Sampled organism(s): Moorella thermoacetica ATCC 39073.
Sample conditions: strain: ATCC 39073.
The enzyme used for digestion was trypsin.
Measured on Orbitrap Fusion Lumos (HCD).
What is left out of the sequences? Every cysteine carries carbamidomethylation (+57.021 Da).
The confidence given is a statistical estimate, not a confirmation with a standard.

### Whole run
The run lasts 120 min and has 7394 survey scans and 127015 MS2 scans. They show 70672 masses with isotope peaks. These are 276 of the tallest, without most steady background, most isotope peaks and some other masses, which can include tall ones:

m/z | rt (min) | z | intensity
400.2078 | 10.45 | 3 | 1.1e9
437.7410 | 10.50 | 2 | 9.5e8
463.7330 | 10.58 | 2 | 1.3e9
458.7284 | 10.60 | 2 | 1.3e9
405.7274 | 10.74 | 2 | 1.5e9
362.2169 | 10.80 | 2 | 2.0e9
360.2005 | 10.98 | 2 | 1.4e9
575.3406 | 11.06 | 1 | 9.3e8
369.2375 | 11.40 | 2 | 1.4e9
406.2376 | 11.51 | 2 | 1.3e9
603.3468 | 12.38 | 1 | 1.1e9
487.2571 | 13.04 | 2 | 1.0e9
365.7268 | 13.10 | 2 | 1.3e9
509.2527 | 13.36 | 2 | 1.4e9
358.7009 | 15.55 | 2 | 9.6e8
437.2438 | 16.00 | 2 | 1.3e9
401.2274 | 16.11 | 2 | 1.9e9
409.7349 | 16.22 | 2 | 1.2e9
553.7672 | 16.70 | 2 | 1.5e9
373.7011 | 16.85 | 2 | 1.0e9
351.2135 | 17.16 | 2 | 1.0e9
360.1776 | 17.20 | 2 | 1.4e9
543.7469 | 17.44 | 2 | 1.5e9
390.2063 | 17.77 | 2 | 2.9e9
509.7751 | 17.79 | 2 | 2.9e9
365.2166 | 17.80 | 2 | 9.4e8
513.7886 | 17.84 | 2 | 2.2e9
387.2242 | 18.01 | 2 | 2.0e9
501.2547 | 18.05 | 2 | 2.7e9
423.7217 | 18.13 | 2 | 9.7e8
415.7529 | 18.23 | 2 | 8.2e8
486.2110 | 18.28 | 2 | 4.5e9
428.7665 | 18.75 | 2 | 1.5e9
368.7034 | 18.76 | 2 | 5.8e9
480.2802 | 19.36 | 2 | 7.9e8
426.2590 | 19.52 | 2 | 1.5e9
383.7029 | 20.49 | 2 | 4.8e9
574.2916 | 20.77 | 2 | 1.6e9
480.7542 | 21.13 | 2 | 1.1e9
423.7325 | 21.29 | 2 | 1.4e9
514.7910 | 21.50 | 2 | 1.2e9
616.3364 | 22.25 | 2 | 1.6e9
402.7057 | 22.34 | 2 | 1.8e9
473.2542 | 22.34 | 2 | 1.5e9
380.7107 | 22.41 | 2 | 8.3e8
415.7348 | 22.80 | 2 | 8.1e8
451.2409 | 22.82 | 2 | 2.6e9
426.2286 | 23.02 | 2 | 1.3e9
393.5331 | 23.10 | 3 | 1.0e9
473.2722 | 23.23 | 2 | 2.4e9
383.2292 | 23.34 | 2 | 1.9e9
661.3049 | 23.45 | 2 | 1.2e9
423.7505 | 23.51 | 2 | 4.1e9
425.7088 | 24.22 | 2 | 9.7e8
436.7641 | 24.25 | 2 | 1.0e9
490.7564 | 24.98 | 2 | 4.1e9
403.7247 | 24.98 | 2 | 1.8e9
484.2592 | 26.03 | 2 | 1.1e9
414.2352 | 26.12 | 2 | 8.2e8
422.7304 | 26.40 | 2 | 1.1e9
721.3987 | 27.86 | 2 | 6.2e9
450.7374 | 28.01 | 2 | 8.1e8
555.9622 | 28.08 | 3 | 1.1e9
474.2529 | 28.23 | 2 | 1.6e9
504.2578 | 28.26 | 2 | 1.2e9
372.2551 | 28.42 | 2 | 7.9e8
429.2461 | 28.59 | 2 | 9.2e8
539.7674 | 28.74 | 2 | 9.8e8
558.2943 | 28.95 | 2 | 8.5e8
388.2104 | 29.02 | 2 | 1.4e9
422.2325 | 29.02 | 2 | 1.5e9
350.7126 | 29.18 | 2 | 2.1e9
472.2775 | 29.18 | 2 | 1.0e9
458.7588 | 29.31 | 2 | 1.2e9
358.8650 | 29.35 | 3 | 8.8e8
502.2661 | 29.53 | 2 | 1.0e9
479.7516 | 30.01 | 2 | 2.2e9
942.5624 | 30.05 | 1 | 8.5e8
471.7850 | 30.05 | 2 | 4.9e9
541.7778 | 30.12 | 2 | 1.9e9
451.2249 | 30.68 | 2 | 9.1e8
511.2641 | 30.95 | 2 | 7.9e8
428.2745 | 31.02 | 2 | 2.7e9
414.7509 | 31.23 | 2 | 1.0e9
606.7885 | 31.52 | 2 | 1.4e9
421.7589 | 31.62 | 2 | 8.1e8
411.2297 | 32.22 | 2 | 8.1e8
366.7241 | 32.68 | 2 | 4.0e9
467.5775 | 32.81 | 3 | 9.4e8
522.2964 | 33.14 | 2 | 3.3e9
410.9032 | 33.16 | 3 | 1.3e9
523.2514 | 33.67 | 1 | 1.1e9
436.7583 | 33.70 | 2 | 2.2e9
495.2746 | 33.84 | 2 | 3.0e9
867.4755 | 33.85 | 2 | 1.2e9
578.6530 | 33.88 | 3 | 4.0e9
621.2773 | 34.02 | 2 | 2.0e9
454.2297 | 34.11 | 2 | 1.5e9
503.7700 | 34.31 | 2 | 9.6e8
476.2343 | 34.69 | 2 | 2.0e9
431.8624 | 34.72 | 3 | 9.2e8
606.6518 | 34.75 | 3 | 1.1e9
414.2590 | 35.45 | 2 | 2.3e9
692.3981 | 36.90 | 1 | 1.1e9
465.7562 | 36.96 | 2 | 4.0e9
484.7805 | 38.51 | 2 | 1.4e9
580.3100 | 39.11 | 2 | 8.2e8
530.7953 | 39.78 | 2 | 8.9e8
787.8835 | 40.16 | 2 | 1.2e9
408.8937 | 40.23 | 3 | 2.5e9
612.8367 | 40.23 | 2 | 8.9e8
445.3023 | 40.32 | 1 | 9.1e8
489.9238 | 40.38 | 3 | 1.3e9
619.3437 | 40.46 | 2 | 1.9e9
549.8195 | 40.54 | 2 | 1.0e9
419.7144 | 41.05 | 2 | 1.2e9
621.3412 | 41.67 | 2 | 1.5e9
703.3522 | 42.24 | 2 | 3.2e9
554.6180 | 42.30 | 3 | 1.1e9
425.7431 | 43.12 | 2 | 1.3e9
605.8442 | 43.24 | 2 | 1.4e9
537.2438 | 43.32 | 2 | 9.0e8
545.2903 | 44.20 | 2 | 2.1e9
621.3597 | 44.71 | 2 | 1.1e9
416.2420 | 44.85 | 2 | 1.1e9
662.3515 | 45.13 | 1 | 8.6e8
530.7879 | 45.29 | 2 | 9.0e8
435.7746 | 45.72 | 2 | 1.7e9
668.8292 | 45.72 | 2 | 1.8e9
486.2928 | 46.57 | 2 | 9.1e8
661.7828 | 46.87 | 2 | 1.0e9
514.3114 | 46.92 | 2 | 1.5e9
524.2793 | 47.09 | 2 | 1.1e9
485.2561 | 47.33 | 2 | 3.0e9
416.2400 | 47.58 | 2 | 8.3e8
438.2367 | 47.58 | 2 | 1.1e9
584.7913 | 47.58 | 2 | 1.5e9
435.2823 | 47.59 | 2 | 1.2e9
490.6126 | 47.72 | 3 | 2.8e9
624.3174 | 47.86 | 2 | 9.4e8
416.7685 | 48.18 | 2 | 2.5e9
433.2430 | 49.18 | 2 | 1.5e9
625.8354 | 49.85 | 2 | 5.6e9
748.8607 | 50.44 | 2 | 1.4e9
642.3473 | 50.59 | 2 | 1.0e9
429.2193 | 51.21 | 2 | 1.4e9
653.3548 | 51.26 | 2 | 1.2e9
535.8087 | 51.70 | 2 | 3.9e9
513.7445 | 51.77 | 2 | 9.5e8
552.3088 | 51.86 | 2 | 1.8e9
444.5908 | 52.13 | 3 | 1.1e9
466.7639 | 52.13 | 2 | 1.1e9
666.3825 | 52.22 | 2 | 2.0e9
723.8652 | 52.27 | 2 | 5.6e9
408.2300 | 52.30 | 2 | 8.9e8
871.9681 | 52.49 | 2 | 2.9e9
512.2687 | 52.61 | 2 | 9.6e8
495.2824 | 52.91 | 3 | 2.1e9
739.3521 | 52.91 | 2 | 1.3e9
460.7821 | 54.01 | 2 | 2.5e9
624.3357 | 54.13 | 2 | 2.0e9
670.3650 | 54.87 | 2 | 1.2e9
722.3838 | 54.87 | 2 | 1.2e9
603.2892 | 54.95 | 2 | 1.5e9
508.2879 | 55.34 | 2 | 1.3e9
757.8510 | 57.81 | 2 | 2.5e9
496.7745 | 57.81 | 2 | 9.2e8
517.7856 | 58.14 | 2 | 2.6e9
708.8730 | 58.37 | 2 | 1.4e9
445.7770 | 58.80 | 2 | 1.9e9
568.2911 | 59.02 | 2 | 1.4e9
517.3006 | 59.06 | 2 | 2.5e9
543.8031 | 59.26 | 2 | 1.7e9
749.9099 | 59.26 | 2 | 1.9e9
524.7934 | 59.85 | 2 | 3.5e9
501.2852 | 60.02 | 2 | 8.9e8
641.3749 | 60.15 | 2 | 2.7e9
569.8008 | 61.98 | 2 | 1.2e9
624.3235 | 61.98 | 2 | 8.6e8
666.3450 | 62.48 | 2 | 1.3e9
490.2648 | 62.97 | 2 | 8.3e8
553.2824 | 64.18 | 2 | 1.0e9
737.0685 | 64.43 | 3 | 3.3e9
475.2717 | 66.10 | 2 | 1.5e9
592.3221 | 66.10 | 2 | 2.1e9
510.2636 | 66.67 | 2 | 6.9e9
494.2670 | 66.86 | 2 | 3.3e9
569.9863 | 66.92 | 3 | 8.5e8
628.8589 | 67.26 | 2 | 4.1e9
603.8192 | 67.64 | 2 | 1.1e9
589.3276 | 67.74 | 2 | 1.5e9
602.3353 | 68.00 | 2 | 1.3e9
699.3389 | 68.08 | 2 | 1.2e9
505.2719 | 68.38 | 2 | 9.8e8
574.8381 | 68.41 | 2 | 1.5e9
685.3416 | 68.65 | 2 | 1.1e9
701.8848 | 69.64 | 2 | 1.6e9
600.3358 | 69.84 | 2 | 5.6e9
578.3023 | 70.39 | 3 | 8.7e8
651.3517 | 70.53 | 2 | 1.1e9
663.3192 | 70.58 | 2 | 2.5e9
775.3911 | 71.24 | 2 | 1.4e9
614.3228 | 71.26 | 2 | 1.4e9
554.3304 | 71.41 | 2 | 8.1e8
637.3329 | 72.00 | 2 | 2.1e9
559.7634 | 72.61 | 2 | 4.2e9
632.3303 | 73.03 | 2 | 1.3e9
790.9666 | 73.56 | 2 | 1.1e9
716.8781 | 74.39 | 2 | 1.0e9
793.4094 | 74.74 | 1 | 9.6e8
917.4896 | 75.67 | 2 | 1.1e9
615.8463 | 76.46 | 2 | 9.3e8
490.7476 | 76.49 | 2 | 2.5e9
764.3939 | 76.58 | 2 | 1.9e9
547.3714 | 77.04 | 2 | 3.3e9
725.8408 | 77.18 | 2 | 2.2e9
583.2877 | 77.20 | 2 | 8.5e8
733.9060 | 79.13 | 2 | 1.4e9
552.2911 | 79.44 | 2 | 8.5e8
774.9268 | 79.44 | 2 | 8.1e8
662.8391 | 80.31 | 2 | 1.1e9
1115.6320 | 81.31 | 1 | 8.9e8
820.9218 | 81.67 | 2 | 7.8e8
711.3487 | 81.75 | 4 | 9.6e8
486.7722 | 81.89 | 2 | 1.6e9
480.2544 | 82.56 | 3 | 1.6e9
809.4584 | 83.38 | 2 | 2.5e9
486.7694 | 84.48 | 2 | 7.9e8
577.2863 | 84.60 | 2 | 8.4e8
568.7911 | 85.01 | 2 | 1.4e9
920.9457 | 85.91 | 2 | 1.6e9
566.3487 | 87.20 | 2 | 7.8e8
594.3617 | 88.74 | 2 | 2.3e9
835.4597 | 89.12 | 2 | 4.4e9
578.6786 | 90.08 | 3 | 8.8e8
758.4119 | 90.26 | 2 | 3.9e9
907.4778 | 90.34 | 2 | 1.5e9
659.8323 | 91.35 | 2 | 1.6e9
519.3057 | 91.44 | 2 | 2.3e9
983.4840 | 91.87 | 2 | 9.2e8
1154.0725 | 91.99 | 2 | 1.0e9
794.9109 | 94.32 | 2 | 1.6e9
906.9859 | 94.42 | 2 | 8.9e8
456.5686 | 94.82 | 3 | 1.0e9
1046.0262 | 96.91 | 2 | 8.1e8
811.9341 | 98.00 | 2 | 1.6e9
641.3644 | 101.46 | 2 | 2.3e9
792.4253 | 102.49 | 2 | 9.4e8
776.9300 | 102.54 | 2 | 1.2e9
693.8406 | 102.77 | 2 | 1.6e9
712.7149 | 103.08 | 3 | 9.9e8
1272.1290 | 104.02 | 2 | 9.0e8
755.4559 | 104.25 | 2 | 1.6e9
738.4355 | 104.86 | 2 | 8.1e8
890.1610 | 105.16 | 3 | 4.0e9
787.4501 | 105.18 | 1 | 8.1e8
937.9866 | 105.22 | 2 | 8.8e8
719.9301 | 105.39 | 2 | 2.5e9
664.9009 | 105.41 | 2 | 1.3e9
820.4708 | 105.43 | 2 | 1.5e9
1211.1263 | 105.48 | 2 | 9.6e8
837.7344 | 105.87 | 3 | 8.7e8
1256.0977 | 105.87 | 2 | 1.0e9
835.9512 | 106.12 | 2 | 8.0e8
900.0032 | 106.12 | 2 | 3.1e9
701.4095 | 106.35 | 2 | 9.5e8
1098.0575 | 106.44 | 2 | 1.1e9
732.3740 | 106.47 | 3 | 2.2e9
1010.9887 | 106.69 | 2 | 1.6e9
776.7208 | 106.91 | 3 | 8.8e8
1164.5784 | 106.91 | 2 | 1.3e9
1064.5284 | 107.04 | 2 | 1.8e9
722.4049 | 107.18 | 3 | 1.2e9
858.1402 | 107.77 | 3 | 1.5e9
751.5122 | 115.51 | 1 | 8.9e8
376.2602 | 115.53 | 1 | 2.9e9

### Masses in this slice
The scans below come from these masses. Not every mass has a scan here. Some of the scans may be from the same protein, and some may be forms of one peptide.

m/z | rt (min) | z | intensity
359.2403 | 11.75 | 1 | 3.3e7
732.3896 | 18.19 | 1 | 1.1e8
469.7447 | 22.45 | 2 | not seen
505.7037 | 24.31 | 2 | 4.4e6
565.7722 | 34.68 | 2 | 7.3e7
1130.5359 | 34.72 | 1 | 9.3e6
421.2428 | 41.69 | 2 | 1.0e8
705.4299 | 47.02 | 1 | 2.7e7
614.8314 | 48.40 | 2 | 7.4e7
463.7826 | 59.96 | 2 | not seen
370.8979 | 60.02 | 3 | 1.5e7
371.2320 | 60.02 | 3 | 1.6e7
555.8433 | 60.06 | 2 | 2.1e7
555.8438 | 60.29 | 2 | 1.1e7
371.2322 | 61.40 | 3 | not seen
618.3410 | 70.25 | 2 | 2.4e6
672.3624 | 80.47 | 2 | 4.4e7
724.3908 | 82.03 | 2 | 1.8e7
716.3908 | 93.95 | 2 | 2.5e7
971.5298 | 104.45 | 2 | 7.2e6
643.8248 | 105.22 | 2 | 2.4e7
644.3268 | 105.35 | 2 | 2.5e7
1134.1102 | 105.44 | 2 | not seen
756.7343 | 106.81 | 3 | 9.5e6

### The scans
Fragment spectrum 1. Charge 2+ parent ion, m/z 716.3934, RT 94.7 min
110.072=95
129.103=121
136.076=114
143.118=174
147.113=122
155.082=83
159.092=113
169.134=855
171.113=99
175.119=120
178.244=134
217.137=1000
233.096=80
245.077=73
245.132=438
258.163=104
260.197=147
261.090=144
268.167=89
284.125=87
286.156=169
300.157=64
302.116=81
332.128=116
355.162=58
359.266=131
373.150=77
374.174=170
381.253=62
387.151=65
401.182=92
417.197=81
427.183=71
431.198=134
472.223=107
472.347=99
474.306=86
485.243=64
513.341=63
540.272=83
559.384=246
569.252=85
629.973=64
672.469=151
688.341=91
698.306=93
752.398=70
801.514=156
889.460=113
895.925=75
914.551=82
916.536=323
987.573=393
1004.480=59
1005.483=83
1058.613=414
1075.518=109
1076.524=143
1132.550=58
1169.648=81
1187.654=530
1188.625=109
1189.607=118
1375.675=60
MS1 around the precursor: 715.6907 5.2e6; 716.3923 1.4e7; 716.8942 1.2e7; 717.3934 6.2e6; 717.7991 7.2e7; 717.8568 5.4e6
Best hit: LMEAADEISLVLK, very high
From: AAA+ ATPase domain-containing protein (Moth_0638, Q2RKS3)
Peak annotations: 147.113 [y1], 260.197 [y2], 359.266 [y3], 472.347 [y4], 559.384 [y5], 672.469 [y6], 801.514 [y7], 916.536 [y8], 987.573 [y9], 1058.613 [y10], 1187.654 [y11], 245.132 [b2], 374.174 [b3], 129.103 [y1-H2O], 1169.648 [y11-H2O], 217.137 [a2], 233.096 [ME-CO internal], 245.077 [DE internal], 261.090 [ME internal], 332.128 [MEA internal], 387.151 [EAAD internal]

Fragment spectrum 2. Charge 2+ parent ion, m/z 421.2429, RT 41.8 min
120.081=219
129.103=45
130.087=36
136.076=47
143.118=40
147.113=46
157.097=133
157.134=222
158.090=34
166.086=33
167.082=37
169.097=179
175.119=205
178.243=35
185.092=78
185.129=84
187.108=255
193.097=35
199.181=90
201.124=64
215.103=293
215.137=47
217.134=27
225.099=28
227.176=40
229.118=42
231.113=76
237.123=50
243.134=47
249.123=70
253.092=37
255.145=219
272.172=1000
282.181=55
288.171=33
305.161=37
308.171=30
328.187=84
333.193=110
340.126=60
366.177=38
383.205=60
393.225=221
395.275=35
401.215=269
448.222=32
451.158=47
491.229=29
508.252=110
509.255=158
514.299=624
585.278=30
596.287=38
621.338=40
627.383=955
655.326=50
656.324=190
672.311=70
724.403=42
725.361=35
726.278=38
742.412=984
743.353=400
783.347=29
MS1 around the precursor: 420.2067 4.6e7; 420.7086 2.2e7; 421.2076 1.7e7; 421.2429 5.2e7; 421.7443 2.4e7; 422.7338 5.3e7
Best hit: VDLLEPR, very high
From: AAA+ ATPase domain-containing protein (Moth_0638, Q2RKS3)
Peak annotations: 175.119 [y1], 272.172 [y2], 401.215 [y3], 514.299 [y4], 627.383 [y5], 742.412 [y6], 215.103 [b2], 328.187 [b3], 158.090 [y1-NH3], 255.145 [y2-NH3], 383.205 [y3-H2O], 724.403 [y6-H2O], 187.108 [a2], 199.181 [LL-CO internal], 201.124 [DL-CO internal], 215.137 [LE-CO internal], 227.176 [LL internal], 229.118 [DL internal], 243.134 [LE internal]

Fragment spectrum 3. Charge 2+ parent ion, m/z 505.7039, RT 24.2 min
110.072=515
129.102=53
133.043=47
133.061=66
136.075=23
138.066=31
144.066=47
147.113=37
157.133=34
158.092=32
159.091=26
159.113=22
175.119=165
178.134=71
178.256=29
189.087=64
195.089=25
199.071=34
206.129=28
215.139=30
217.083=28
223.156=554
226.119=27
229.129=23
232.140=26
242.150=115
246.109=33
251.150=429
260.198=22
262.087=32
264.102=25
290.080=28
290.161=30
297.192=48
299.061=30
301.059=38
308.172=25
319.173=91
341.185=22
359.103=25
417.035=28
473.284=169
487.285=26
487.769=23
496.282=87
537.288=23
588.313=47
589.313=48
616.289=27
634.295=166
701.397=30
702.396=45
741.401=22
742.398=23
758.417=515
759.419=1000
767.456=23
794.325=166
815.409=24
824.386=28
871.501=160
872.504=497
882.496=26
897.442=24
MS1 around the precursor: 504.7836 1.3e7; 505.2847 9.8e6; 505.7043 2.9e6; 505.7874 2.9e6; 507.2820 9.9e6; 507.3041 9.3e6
Best hit: DTCEWSGR, high
From: AAA+ ATPase domain-containing protein (Moth_0638, Q2RKS3)
Peak annotations: 175.119 [y1], 232.140 [y2], 319.173 [y3], 634.295 [y5], 794.325 [y6], 217.083 [b2], 158.092 [y1-NH3], 616.289 [y5-H2O], 199.071 [b2-H2O], 359.103 [b3-H2O], 189.087 [a2], 133.043 [Imm-C(cam)], 159.091 [Imm-W]
Another precursor seems to contribute: HLGLDQVAR [z=2] - 251.150 [b2], 308.172 [b3], 473.284 [y4], 588.313 [y5], 701.397 [y6], 758.417 [y7], 871.501 [y8]

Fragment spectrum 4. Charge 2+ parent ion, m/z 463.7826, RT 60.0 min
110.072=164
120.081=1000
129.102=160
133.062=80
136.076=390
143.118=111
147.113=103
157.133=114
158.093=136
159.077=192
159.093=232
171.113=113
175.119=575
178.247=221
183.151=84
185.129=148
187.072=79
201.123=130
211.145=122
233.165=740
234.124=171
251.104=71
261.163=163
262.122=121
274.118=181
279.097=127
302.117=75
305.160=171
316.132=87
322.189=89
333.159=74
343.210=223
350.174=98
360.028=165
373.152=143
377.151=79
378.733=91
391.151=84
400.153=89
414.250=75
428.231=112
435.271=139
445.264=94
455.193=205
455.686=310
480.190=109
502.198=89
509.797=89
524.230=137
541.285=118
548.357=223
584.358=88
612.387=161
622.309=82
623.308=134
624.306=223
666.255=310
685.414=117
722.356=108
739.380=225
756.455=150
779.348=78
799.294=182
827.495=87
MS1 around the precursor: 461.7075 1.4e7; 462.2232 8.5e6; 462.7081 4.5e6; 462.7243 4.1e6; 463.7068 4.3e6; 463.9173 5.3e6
Best hit: VAAHLLFR, very high
From: AAA+ ATPase domain-containing protein (Moth_0638, Q2RKS3)
Peak annotations: 175.119 [y1], 322.189 [y2], 435.271 [y3], 548.357 [y4], 685.414 [y5], 343.210 [y5^2], 756.455 [y6], 378.733 [y6^2], 827.495 [y7], 414.250 [y7^2], 171.113 [b2], 158.093 [y1-NH3], 305.160 [y2-NH3], 143.118 [a2], 110.072 [Imm-H], 120.081 [Imm-F]

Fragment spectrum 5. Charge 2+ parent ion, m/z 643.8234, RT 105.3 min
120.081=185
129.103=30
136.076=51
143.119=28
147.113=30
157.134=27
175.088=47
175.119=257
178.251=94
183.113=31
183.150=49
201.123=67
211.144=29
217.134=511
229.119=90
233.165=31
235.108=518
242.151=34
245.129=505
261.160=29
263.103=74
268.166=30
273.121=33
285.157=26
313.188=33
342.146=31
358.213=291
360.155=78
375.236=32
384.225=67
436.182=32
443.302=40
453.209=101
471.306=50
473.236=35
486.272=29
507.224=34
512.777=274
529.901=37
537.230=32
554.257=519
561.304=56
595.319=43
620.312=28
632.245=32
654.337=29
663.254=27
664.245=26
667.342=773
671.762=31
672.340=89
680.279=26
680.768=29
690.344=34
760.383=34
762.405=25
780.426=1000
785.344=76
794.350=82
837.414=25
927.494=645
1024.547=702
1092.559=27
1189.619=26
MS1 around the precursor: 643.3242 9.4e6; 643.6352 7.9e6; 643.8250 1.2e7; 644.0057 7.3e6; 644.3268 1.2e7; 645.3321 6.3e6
Best hit: DFPFLITYDR, very high
From: AAA+ ATPase domain-containing protein (Moth_0638, Q2RKS3)
Peak annotations: 175.119 [y1], 453.209 [y3], 554.257 [y4], 667.342 [y5], 780.426 [y6], 927.494 [y7], 1024.547 [y8], 512.777 [y8^2], 263.103 [b2], 360.155 [b3], 507.224 [b4], 620.312 [b5], 273.121 [y2-NH3], 436.182 [y3-NH3], 537.230 [y4-NH3], 342.146 [b3-H2O], 235.108 [a2], 217.134 [FP-CO internal], 233.165 [FL-CO internal], 245.129 [FP internal], 261.160 [FL internal], 358.213 [PFL internal], 120.081 [Imm-F], 136.076 [Imm-Y]

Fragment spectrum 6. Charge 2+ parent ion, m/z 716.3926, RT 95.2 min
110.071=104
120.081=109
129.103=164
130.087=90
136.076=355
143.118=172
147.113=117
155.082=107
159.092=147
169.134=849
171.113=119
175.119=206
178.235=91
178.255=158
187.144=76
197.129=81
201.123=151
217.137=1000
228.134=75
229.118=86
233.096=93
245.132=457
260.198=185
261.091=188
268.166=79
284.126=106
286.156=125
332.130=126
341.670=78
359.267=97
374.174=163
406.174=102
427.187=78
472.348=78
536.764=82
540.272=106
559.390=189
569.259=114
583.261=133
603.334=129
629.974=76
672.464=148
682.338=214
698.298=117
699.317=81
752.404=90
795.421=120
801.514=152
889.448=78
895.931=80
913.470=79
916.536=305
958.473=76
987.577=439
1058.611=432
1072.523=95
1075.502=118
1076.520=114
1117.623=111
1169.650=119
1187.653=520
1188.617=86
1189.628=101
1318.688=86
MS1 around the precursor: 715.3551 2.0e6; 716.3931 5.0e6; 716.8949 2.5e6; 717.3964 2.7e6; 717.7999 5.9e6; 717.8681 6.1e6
The same precursor as scan 1. Recurring here: scan 1's y4, y5, y6, y7, y8, y9, y10 and y11.
Best hit: LMEAADEISLVLK, very high
From: AAA+ ATPase domain-containing protein (Moth_0638, Q2RKS3)
Peak annotations: 147.113 [y1], 260.198 [y2], 359.267 [y3], 472.348 [y4], 559.390 [y5], 672.464 [y6], 801.514 [y7], 916.536 [y8], 987.577 [y9], 1058.611 [y10], 1187.653 [y11], 1318.688 [y12], 245.132 [b2], 374.174 [b3], 129.103 [y1-H2O], 130.087 [y1-NH3], 1169.650 [y11-H2O], 217.137 [a2], 201.123 [IS internal], 233.096 [ME-CO internal], 261.091 [ME internal], 332.130 [MEA internal]

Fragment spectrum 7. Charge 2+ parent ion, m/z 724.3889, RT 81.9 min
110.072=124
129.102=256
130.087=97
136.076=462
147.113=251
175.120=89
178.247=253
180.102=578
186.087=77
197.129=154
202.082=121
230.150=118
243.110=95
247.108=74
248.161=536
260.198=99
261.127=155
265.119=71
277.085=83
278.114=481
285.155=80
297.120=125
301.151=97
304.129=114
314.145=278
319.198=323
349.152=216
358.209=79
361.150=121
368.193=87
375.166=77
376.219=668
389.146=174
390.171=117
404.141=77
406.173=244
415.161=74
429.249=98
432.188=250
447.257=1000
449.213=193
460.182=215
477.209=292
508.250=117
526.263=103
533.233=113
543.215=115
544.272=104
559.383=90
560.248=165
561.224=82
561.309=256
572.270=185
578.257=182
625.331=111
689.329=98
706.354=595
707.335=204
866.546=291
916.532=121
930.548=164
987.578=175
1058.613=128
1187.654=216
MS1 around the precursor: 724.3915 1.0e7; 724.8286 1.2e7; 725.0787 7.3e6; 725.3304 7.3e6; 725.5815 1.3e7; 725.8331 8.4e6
Compared with scan 1, this peptide measures about 15.99 Da heavier. Shared peaks include that scan's y1, y2, y5, y8, y9, y10 and y11. Moved by the same mass: that scan's b2 to 261.127, b3 to 390.171.
Best hit: LM(ox)EAADEISLVLK, high
From: AAA+ ATPase domain-containing protein (Moth_0638, Q2RKS3)
Peak annotations: 147.113 [y1], 260.198 [y2], 559.383 [y5], 916.532 [y8], 987.578 [y9], 1058.613 [y10], 1187.654 [y11], 261.127 [b2], 390.171 [b3], 129.102 [y1-H2O], 130.087 [y1-NH3], 197.129 [b2-CH4SO]

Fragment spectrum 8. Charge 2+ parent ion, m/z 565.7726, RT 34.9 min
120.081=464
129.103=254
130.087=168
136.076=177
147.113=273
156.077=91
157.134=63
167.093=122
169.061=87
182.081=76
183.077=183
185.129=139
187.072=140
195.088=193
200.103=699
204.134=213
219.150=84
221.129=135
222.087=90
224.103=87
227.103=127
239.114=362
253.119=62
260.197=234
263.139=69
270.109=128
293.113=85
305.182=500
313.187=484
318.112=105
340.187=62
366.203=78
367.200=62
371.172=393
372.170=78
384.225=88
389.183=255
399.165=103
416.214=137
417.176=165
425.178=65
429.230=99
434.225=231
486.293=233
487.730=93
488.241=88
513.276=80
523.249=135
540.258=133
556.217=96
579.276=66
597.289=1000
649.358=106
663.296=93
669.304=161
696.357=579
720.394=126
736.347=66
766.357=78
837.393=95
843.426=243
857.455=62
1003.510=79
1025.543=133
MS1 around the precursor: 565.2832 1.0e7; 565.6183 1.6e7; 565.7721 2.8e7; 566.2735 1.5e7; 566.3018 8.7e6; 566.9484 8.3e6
Best hit: EGTFVYETGK, very high
From: AAA+ ATPase domain-containing protein (Moth_0638, Q2RKS3)
Peak annotations: 147.113 [y1], 204.134 [y2], 305.182 [y3], 434.225 [y4], 597.289 [y5], 696.357 [y6], 843.426 [y7], 187.072 [b2], 129.103 [y1-H2O], 130.087 [y1-NH3], 416.214 [y4-H2O], 579.276 [y5-H2O], 169.061 [b2-H2O], 270.109 [b3-H2O], 417.176 [b4-H2O], 120.081 [Imm-F], 136.076 [Imm-Y]

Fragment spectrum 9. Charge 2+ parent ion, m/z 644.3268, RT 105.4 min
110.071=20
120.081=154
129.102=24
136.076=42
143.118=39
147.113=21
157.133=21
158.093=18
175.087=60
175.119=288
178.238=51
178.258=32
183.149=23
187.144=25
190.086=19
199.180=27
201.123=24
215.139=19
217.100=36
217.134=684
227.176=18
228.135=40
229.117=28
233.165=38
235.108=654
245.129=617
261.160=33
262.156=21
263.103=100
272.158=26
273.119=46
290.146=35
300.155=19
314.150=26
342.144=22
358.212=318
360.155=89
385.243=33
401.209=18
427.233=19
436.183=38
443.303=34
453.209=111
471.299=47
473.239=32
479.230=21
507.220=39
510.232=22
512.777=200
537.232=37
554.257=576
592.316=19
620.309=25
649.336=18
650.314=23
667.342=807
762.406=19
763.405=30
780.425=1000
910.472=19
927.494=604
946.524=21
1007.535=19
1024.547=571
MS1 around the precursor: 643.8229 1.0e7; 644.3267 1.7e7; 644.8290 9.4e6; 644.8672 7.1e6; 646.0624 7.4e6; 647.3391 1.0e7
Best hit: DFPFLITYDR picked at isotope +1, very high
From: AAA+ ATPase domain-containing protein (Moth_0638, Q2RKS3)
Peak annotations: 175.119 [y1], 290.146 [y2], 453.209 [y3], 554.257 [y4], 667.342 [y5], 780.425 [y6], 927.494 [y7], 1024.547 [y8], 512.777 [y8^2], 263.103 [b2], 360.155 [b3], 507.220 [b4], 620.309 [b5], 158.093 [y1-NH3], 273.119 [y2-NH3], 436.183 [y3-NH3], 537.232 [y4-NH3], 649.336 [y5-H2O], 650.314 [y5-NH3], 763.405 [y6-NH3], 910.472 [y7-NH3], 342.144 [b3-H2O], 235.108 [a2], 479.230 [a4], 592.316 [a5], 187.144 [IT-CO internal], 199.180 [LI-CO internal], 215.139 [IT internal], 217.134 [FP-CO internal], 227.176 [LI internal], 233.165 [FL-CO internal], 245.129 [FP internal], 261.160 [FL internal], 358.212 [PFL internal], 471.299 [PFLI internal], 120.081 [Imm-F], 136.076 [Imm-Y]

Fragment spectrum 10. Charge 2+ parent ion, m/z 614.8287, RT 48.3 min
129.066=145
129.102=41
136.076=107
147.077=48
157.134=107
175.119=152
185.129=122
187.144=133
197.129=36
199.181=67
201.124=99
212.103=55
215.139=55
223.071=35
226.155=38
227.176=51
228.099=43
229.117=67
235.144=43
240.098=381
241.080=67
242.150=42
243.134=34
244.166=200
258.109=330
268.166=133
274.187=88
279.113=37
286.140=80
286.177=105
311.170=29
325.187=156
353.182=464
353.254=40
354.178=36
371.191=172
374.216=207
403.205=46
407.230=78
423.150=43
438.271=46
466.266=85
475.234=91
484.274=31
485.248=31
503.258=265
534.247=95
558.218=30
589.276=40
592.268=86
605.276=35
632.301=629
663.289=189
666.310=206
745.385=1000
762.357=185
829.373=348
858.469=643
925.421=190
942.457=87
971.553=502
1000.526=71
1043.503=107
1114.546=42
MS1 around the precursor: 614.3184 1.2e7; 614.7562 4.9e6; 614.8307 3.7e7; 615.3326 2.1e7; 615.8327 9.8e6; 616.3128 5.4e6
Best hit: EQLLLEEGAAR, very high
From: AAA+ ATPase domain-containing protein (Moth_0638, Q2RKS3)
Peak annotations: 175.119 [y1], 374.216 [y4], 503.258 [y5], 632.301 [y6], 745.385 [y7], 858.469 [y8], 971.553 [y9], 258.109 [b2], 371.191 [b3], 484.274 [b4], 485.248 [y5-H2O], 240.098 [b2-H2O], 241.080 [b2-NH3], 353.182 [b3-H2O], 466.266 [b4-H2O], 129.066 [GA internal], 199.181 [LL-CO internal], 215.139 [LE-CO internal], 227.176 [LL internal], 242.150 [QL internal], 243.134 [LE internal]
Another precursor seems to contribute: GDMYVEMGGNR [z=2] - 403.205 [y4], 534.247 [y5], 663.289 [y6], 762.357 [y7], 925.421 [y8]

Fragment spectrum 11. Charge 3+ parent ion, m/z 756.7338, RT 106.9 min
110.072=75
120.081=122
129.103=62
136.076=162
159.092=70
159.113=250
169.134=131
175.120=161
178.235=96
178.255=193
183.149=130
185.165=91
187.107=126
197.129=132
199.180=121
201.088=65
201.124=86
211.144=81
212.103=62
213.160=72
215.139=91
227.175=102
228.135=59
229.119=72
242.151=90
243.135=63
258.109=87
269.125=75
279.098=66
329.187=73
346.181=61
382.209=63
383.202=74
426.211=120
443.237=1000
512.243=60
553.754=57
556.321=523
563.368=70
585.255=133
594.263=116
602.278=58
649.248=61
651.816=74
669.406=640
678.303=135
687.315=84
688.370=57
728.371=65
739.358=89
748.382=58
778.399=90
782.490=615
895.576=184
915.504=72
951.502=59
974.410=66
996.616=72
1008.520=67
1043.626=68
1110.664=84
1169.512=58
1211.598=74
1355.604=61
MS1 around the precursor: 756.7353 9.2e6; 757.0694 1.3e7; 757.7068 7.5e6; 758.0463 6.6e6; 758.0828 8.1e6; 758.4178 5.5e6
Best hit: SVNN(deam)GATAEELANTLLLLPGNR, moderate or SVN(deam)NGATAEELANTLLLLPGNR, very low
From: AAA+ ATPase domain-containing protein (Moth_0638, Q2RKS3)
Peak annotations, assuming the first: 175.120 [y1], 346.181 [y3], 443.237 [y4], 556.321 [y5], 669.406 [y6], 782.490 [y7], 895.576 [y8], 996.616 [y9], 1110.664 [y10], 187.107 [b2], 974.410 [b10], 426.211 [y4-NH3], 1355.604 [b14-H2O], 159.113 [a2], 183.149 [LP-CO internal], 197.129 [TL-H2O internal], 199.180 [LL-CO internal], 201.088 [AE internal], 211.144 [LP internal], 215.139 [TL internal], 227.175 [LL internal], 243.135 [EL internal], 269.125 [PGN internal], 382.209 [LPGN internal]

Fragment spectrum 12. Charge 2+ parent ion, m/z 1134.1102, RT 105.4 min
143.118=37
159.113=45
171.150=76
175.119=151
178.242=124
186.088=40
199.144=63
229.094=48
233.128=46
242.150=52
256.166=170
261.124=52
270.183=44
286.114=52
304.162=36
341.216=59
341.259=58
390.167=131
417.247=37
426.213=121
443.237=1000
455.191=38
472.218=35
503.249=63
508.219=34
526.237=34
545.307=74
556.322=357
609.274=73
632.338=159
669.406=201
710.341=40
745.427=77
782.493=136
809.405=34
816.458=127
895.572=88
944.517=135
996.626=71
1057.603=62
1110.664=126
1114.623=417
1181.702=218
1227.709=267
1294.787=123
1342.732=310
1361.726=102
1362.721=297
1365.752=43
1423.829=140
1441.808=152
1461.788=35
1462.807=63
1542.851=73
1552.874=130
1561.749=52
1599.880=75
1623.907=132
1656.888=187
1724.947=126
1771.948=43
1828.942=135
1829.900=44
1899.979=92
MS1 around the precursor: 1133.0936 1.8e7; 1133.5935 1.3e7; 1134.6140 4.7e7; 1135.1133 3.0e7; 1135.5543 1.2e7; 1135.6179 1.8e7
Best hit: SVNNGATAEELANTLLLLPGNR, high
From: AAA+ ATPase domain-containing protein (Moth_0638, Q2RKS3)
Peak annotations: 175.119 [y1], 443.237 [y4], 556.322 [y5], 669.406 [y6], 782.493 [y7], 895.572 [y8], 996.626 [y9], 1110.664 [y10], 1181.702 [y11], 1294.787 [y12], 1423.829 [y13], 1552.874 [y14], 1623.907 [y15], 1724.947 [y16], 472.218 [b5], 426.213 [y4-NH3], 455.191 [b5-NH3], 159.113 [a2], 186.088 [AN internal], 229.094 [NN internal], 286.114 [NNG internal]
Another precursor seems to contribute: VVGLAGDGGTVDIGLQALSGAIER [z=2] - 199.144 [b2], 256.166 [b3], 304.162 [y2], 417.247 [y3], 545.307 [y5], 632.338 [y6], 745.427 [y7], 816.458 [y8], 944.517 [y9], 1057.603 [y10], 1114.623 [y11], 1227.709 [y12], 1342.732 [y13], 1441.808 [y14], 1542.851 [y15], 1599.880 [y16], 1656.888 [y17], 1828.942 [y19], 1899.979 [y20]

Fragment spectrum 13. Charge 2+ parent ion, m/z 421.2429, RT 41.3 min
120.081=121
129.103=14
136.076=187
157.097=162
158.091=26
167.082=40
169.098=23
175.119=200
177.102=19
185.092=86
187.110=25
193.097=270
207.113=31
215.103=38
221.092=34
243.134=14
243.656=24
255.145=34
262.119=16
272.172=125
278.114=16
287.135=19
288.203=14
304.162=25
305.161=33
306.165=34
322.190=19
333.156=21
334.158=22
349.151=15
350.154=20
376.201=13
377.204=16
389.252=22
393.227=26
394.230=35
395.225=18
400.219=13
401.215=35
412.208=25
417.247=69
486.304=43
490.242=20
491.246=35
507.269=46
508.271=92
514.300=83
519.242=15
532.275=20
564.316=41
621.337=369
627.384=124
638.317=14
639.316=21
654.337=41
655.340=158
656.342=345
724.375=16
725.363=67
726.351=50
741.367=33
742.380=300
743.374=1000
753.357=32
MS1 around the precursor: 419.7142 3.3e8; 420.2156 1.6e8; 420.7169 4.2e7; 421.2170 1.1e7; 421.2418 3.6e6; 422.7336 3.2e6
The same precursor as scan 2 and at about the same time. The peaks in common include that scan's b2, y1, y2, y3, y4 and y5.
Best hit: VDLLEPR, high
From: AAA+ ATPase domain-containing protein (Moth_0638, Q2RKS3)
Peak annotations: 175.119 [y1], 272.172 [y2], 401.215 [y3], 514.300 [y4], 627.384 [y5], 215.103 [b2], 158.091 [y1-NH3], 255.145 [y2-NH3], 187.110 [a2]
Another precursor seems to contribute: GYGFIER [z=2] - 221.092 [b2], 278.114 [b3], 304.162 [y2], 417.247 [y3], 564.316 [y4], 621.337 [y5]

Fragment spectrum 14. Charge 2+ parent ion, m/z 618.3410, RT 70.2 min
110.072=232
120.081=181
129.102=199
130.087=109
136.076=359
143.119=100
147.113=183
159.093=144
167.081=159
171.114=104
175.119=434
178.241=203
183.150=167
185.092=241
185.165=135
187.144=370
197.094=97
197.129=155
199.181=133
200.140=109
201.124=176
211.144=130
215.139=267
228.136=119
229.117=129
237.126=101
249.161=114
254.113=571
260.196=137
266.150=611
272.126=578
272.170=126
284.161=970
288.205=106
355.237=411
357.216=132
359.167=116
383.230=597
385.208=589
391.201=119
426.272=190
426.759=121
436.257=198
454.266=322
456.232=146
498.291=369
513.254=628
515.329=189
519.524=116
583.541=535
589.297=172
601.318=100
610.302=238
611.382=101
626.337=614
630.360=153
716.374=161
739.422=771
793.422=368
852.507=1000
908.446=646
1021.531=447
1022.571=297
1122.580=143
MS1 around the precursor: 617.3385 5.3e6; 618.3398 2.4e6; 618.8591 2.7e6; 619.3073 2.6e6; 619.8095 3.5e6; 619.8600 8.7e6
Best hit: LTIDYDQVIR, high
From: AAA+ ATPase domain-containing protein (Moth_0638, Q2RKS3)
Peak annotations: 175.119 [y1], 288.205 [y2], 515.329 [y4], 630.360 [y5], 793.422 [y6], 908.446 [y7], 1021.531 [y8], 1122.580 [y9], 215.139 [b2], 197.129 [b2-H2O], 187.144 [a2], 136.076 [Imm-Y]

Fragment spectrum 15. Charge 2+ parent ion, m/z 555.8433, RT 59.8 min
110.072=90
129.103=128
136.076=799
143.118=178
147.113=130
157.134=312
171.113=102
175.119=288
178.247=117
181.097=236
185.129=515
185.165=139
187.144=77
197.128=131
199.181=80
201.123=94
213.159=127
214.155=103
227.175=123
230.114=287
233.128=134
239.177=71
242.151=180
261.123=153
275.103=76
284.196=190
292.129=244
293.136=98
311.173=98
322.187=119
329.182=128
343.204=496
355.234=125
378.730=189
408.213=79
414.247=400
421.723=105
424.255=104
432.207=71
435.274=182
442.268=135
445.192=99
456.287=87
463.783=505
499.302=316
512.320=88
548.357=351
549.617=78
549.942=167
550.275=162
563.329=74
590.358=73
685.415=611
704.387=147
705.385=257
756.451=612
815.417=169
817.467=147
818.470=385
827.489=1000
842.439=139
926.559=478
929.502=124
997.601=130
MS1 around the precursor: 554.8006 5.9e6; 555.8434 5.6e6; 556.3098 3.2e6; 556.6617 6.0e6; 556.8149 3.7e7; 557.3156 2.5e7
Compared with scan 4, the neutral mass is about 184.12 Da heavier. The peaks in common include scan 4's y2, y3, y4, y5, y6, y6^2, y7 and y7^2. Moved by the same mass: scan 4's b2 to 355.234 (b4 here).
Best hit: LAVAAHLLFR, very high
From: AAA+ ATPase domain-containing protein (Moth_0638, Q2RKS3)
Peak annotations: 175.119 [y1], 322.187 [y2], 435.274 [y3], 548.357 [y4], 685.415 [y5], 756.451 [y6], 378.730 [y6^2], 827.489 [y7], 414.247 [y7^2], 926.559 [y8], 463.783 [y8^2], 997.601 [y9], 499.302 [y9^2], 185.129 [b2], 284.196 [b3], 355.234 [b4], 563.329 [b6], 157.134 [a2], 143.118 [AV-CO internal], 171.113 [AV internal], 199.181 [LL-CO internal], 227.175 [LL internal], 242.151 [AVA internal], 110.072 [Imm-H]

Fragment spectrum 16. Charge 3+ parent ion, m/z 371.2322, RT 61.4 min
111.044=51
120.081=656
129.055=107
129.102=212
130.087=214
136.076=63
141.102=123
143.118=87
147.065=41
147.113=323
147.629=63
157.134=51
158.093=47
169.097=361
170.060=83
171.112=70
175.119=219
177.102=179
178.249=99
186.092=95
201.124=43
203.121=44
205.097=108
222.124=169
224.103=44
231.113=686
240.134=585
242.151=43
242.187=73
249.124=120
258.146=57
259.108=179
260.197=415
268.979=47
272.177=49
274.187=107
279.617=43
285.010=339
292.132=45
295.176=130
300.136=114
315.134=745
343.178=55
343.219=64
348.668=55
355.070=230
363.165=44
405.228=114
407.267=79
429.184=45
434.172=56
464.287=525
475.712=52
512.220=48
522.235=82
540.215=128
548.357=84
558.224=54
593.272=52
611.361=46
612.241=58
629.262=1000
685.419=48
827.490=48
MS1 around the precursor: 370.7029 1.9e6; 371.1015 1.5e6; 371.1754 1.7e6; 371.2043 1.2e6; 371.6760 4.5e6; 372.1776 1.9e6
Best hit: LAVAAHLLFR picked at isotope +1, low
From: AAA+ ATPase domain-containing protein (Moth_0638, Q2RKS3), if the peptide is right
Peak annotations: 175.119 [y1], 548.357 [y4], 685.419 [y5], 827.490 [y7], 158.093 [y1-NH3], 157.134 [a2], 120.081 [Imm-F]

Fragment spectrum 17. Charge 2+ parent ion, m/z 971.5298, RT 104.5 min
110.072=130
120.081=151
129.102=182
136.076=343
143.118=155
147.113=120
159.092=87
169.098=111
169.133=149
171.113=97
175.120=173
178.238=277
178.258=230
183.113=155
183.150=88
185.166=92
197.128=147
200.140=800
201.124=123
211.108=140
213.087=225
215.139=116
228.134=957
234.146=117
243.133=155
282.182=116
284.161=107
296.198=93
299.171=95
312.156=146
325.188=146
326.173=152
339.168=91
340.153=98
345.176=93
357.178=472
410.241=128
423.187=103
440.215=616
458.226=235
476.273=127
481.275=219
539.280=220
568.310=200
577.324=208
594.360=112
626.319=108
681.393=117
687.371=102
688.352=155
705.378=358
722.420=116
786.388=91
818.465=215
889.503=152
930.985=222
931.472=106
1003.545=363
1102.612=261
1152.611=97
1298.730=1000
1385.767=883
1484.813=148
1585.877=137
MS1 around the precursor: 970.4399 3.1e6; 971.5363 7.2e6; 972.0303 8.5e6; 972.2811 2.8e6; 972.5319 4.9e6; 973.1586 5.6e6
Best hit: NLETVSPVVNAIQTLESK, very high
From: AAA+ ATPase domain-containing protein (Moth_0638, Q2RKS3)
Peak annotations: 147.113 [y1], 234.146 [y2], 476.273 [y4], 577.324 [y5], 705.378 [y6], 818.465 [y7], 889.503 [y8], 1003.545 [y9], 1102.612 [y10], 1298.730 [y12], 1385.767 [y13], 1585.877 [y15], 228.134 [b2], 357.178 [b3], 458.226 [b4], 129.102 [y1-H2O], 345.176 [y3-H2O], 687.371 [y6-H2O], 688.352 [y6-NH3], 211.108 [b2-NH3], 339.168 [b3-H2O], 340.153 [b3-NH3], 440.215 [b4-H2O], 539.280 [b5-H2O], 626.319 [b6-H2O], 200.140 [a2], 169.133 [PV-CO internal], 183.113 [TV-H2O internal], 197.128 [PV internal], 201.124 [TV internal], 215.139 [TL internal], 243.133 [LE internal], 284.161 [VSP internal], 296.198 [PVV internal], 299.171 [NAI internal], 410.241 [PVVN internal], 481.275 [PVVNA internal], 594.360 [PVVNAI internal]

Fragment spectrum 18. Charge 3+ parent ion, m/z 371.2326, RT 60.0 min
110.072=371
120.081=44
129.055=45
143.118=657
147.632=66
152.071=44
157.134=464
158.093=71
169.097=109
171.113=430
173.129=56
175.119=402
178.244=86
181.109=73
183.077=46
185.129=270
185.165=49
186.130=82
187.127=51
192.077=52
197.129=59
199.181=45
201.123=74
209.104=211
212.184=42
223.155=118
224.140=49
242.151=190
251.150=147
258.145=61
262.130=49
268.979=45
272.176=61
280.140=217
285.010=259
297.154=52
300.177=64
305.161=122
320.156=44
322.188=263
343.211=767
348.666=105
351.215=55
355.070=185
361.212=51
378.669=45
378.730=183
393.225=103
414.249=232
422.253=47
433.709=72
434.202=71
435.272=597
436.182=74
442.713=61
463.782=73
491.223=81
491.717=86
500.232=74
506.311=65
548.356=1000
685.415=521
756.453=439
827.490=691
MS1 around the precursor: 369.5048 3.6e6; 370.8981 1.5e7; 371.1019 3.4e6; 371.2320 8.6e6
Best hit: LAVAAHLLFR picked at isotope +1, very high
From: AAA+ ATPase domain-containing protein (Moth_0638, Q2RKS3)
Peak annotations: 175.119 [y1], 322.188 [y2], 435.272 [y3], 548.356 [y4], 685.415 [y5], 343.211 [y5^2], 756.453 [y6], 378.730 [y6^2], 827.490 [y7], 414.249 [y7^2], 463.782 [y8^2], 185.129 [b2], 158.093 [y1-NH3], 305.161 [y2-NH3], 157.134 [a2], 143.118 [AV-CO internal], 171.113 [AV internal], 181.109 [AH-CO internal], 209.104 [AH internal], 223.155 [HL-CO internal], 242.151 [AVA internal], 251.150 [HL internal], 280.140 [AAH internal], 393.225 [AAHL internal], 110.072 [Imm-H], 120.081 [Imm-F], 186.130 [b2 isotope]

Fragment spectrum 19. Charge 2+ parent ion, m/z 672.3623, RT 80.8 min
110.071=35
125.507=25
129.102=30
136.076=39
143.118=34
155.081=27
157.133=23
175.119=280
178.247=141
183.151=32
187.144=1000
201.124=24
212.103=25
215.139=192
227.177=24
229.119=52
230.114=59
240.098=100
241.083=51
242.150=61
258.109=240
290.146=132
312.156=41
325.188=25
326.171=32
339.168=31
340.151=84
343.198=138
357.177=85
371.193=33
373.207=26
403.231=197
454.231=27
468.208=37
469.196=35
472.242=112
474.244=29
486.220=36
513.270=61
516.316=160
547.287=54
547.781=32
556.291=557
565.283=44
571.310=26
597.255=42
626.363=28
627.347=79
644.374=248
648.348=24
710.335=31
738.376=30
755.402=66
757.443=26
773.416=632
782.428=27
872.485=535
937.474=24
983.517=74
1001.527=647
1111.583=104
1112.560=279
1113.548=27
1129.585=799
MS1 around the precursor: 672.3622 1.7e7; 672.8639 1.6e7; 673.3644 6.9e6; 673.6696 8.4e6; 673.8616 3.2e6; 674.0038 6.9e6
Best hit: TIQEVEQILDR, very high
From: AAA+ ATPase domain-containing protein (Moth_0638, Q2RKS3)
Peak annotations: 175.119 [y1], 290.146 [y2], 403.231 [y3], 516.316 [y4], 644.374 [y5], 773.416 [y6], 872.485 [y7], 1001.527 [y8], 1129.585 [y9], 215.139 [b2], 343.198 [b3], 472.242 [b4], 571.310 [b5], 626.363 [y5-H2O], 627.347 [y5-NH3], 755.402 [y6-H2O], 983.517 [y8-H2O], 1111.583 [y9-H2O], 1112.560 [y9-NH3], 556.291 [y9-H2O^2], 325.188 [b3-H2O], 326.171 [b3-NH3], 454.231 [b4-H2O], 187.144 [a2], 201.124 [EV-CO internal], 227.177 [IL internal], 229.119 [EV internal], 230.114 [QE-CO internal], 240.098 [QE-H2O internal], 242.150 [IQ internal], 258.109 [QE internal], 339.168 [QEV-H2O internal], 357.177 [QEV internal], 371.193 [IQE internal], 486.220 [QEVE internal]

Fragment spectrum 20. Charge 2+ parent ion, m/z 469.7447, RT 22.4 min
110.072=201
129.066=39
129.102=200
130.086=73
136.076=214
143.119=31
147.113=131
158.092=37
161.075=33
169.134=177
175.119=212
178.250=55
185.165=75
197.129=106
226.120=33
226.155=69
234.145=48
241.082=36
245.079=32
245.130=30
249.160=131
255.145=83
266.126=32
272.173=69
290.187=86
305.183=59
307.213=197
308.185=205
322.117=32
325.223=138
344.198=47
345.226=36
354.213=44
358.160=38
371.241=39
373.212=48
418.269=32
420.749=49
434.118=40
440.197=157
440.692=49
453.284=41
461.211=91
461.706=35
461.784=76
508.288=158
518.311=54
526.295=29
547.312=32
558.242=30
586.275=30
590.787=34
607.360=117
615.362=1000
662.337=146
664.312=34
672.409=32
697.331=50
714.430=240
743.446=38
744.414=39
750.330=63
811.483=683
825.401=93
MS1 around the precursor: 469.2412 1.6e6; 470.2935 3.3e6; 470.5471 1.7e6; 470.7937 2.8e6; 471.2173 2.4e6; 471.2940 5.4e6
Best hit: IYDEIASK, high
From: AAA+ ATPase domain-containing protein (Moth_0638, Q2RKS3)
Peak annotations: 147.113 [y1], 234.145 [y2], 305.183 [y3], 418.269 [y4], 547.312 [y5], 662.337 [y6], 825.401 [y7], 129.102 [y1-H2O], 130.086 [y1-NH3], 249.160 [a2], 136.076 [Imm-Y]
Another precursor seems to contribute: KPVPFVPR [z=2] - 175.119 [y1], 226.155 [b2], 272.173 [y2], 325.223 [b3], 371.241 [y3], 518.311 [y4], 615.362 [y5], 714.430 [y6], 811.483 [y7]

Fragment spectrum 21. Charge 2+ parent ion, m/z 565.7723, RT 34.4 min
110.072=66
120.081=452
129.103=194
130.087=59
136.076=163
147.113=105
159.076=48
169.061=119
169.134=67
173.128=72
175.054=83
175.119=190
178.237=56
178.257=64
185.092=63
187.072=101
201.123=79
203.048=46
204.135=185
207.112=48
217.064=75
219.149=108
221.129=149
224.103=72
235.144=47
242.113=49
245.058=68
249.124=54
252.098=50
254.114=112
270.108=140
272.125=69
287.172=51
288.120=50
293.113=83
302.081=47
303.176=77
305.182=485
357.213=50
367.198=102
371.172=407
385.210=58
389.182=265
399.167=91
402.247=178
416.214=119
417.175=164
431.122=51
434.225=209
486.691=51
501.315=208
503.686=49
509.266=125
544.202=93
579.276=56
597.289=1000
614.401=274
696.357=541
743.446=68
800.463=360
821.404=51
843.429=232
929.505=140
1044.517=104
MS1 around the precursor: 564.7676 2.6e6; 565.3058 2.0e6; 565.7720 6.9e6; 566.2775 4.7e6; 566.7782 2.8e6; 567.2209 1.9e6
The same precursor as scan 8 and at about the same time. Shared peaks include scan 8's b2, y1, y2, y3, y4, y5, y6 and y7.
Best hit: EGTFVYETGK, very high
From: AAA+ ATPase domain-containing protein (Moth_0638, Q2RKS3)
Peak annotations: 147.113 [y1], 204.135 [y2], 305.182 [y3], 434.225 [y4], 597.289 [y5], 696.357 [y6], 843.429 [y7], 187.072 [b2], 288.120 [b3], 129.103 [y1-H2O], 130.087 [y1-NH3], 287.172 [y3-H2O], 416.214 [y4-H2O], 579.276 [y5-H2O], 169.061 [b2-H2O], 270.108 [b3-H2O], 417.175 [b4-H2O], 159.076 [a2], 221.129 [TF-CO internal], 249.124 [TF internal], 293.113 [YE internal], 120.081 [Imm-F], 136.076 [Imm-Y]

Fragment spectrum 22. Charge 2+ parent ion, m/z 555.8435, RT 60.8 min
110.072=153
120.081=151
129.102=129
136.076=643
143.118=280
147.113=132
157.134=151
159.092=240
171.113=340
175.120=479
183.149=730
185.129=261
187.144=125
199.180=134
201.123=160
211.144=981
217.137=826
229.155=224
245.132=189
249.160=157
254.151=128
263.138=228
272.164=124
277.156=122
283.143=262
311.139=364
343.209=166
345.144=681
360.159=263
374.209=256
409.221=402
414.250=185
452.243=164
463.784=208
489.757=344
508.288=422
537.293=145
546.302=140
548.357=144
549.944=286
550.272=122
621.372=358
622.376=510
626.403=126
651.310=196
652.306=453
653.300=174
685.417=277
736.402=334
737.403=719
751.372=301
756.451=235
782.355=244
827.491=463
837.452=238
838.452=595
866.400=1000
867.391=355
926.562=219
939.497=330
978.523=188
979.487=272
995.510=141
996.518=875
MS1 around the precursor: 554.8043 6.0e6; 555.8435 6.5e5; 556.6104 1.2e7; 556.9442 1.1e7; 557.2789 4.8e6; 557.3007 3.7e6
The same precursor as scan 15. The peaks in common include that scan's y1, y4, y5, y6, y7, y7^2, y8 and y8^2.
Best hit: LAVAAHLLFR, very high
From: AAA+ ATPase domain-containing protein (Moth_0638, Q2RKS3)
Peak annotations: 175.120 [y1], 548.357 [y4], 685.417 [y5], 343.209 [y5^2], 756.451 [y6], 827.491 [y7], 414.250 [y7^2], 926.562 [y8], 463.784 [y8^2], 185.129 [b2], 157.134 [a2], 110.072 [Imm-H], 120.081 [Imm-F]
Another precursor seems to contribute: MLDVSNFER [z=2] - 245.132 [b2], 360.159 [b3], 652.306 [y5], 751.372 [y6], 866.400 [y7], 979.487 [y8]

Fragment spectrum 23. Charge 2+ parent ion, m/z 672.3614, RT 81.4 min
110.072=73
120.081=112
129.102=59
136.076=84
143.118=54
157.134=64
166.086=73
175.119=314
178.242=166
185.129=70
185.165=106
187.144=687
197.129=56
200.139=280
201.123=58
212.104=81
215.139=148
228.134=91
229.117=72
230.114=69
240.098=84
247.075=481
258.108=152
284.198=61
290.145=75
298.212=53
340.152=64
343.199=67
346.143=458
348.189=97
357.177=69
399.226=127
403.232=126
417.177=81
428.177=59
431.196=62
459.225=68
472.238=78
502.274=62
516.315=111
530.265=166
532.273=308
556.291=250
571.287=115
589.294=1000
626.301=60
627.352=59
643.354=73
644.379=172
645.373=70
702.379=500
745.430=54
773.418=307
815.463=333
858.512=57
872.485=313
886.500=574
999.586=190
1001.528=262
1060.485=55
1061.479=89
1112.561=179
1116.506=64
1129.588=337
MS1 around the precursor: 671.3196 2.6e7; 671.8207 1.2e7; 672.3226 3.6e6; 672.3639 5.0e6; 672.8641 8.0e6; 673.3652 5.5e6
Same precursor as scan 19. Shared peaks include scan 19's y2, y3, y4, y5, y6, y7, y8 and y9.
Best hit: TIQEVEQILDR, very high
From: AAA+ ATPase domain-containing protein (Moth_0638, Q2RKS3)
Peak annotations: 175.119 [y1], 290.145 [y2], 403.232 [y3], 516.315 [y4], 644.379 [y5], 773.418 [y6], 872.485 [y7], 1001.528 [y8], 1129.588 [y9], 215.139 [b2], 343.199 [b3], 472.238 [b4], 627.352 [y5-NH3], 1112.561 [y9-NH3], 556.291 [y9-H2O^2], 197.129 [b2-H2O], 187.144 [a2], 357.177 [QEV internal]

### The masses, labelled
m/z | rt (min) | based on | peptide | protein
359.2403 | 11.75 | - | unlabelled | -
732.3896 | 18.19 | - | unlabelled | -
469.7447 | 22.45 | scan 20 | IYDEIASK | AAA+ ATPase domain-containing protein (Q2RKS3)
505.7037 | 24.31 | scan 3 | DTCEWSGR | AAA+ ATPase domain-containing protein (Q2RKS3)
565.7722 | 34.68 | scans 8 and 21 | EGTFVYETGK | AAA+ ATPase domain-containing protein (Q2RKS3)
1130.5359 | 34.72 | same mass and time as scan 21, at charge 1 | EGTFVYETGK | AAA+ ATPase domain-containing protein (Q2RKS3)
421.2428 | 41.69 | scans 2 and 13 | VDLLEPR | AAA+ ATPase domain-containing protein (Q2RKS3)
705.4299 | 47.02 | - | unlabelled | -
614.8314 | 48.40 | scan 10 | EQLLLEEGAAR | AAA+ ATPase domain-containing protein (Q2RKS3)
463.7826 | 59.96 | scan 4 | VAAHLLFR | AAA+ ATPase domain-containing protein (Q2RKS3)
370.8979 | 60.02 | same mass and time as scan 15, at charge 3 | LAVAAHLLFR | AAA+ ATPase domain-containing protein (Q2RKS3)
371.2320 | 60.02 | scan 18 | LAVAAHLLFR picked at isotope +1 | AAA+ ATPase domain-containing protein (Q2RKS3)
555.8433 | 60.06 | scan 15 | LAVAAHLLFR | AAA+ ATPase domain-containing protein (Q2RKS3)
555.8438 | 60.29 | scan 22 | LAVAAHLLFR | AAA+ ATPase domain-containing protein (Q2RKS3)
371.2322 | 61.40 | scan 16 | LAVAAHLLFR picked at isotope +1 (uncertain) | AAA+ ATPase domain-containing protein (Q2RKS3), if the peptide is right
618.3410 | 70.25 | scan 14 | LTIDYDQVIR | AAA+ ATPase domain-containing protein (Q2RKS3)
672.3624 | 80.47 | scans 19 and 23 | TIQEVEQILDR | AAA+ ATPase domain-containing protein (Q2RKS3)
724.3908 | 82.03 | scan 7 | LM(ox)EAADEISLVLK | AAA+ ATPase domain-containing protein (Q2RKS3)
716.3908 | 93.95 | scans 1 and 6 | LMEAADEISLVLK | AAA+ ATPase domain-containing protein (Q2RKS3)
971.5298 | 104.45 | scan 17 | NLETVSPVVNAIQTLESK | AAA+ ATPase domain-containing protein (Q2RKS3)
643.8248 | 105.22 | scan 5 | DFPFLITYDR | AAA+ ATPase domain-containing protein (Q2RKS3)
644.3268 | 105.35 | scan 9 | DFPFLITYDR picked at isotope +1 | AAA+ ATPase domain-containing protein (Q2RKS3)
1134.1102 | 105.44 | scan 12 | SVNNGATAEELANTLLLLPGNR | AAA+ ATPase domain-containing protein (Q2RKS3)
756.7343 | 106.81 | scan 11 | SVNN(deam)GATAEELANTLLLLPGNR (site uncertain) | AAA+ ATPase domain-containing protein (Q2RKS3)

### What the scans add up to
- Scans 1, 2, 3, 4, 5, 6, 7, 8, 9, 10, 11, 12, 13, 14, 15, 17, 18, 19, 20, 21, 22 and 23: 13 peptides of AAA+ ATPase domain-containing protein (Moth_0638, Q2RKS3). These scans cover residues 314-342, 347-371, 392-426, 451-460, 481-491, 496-503, 508-517 and 564-573 of its 1203 residues. Scan 16 may belong here too.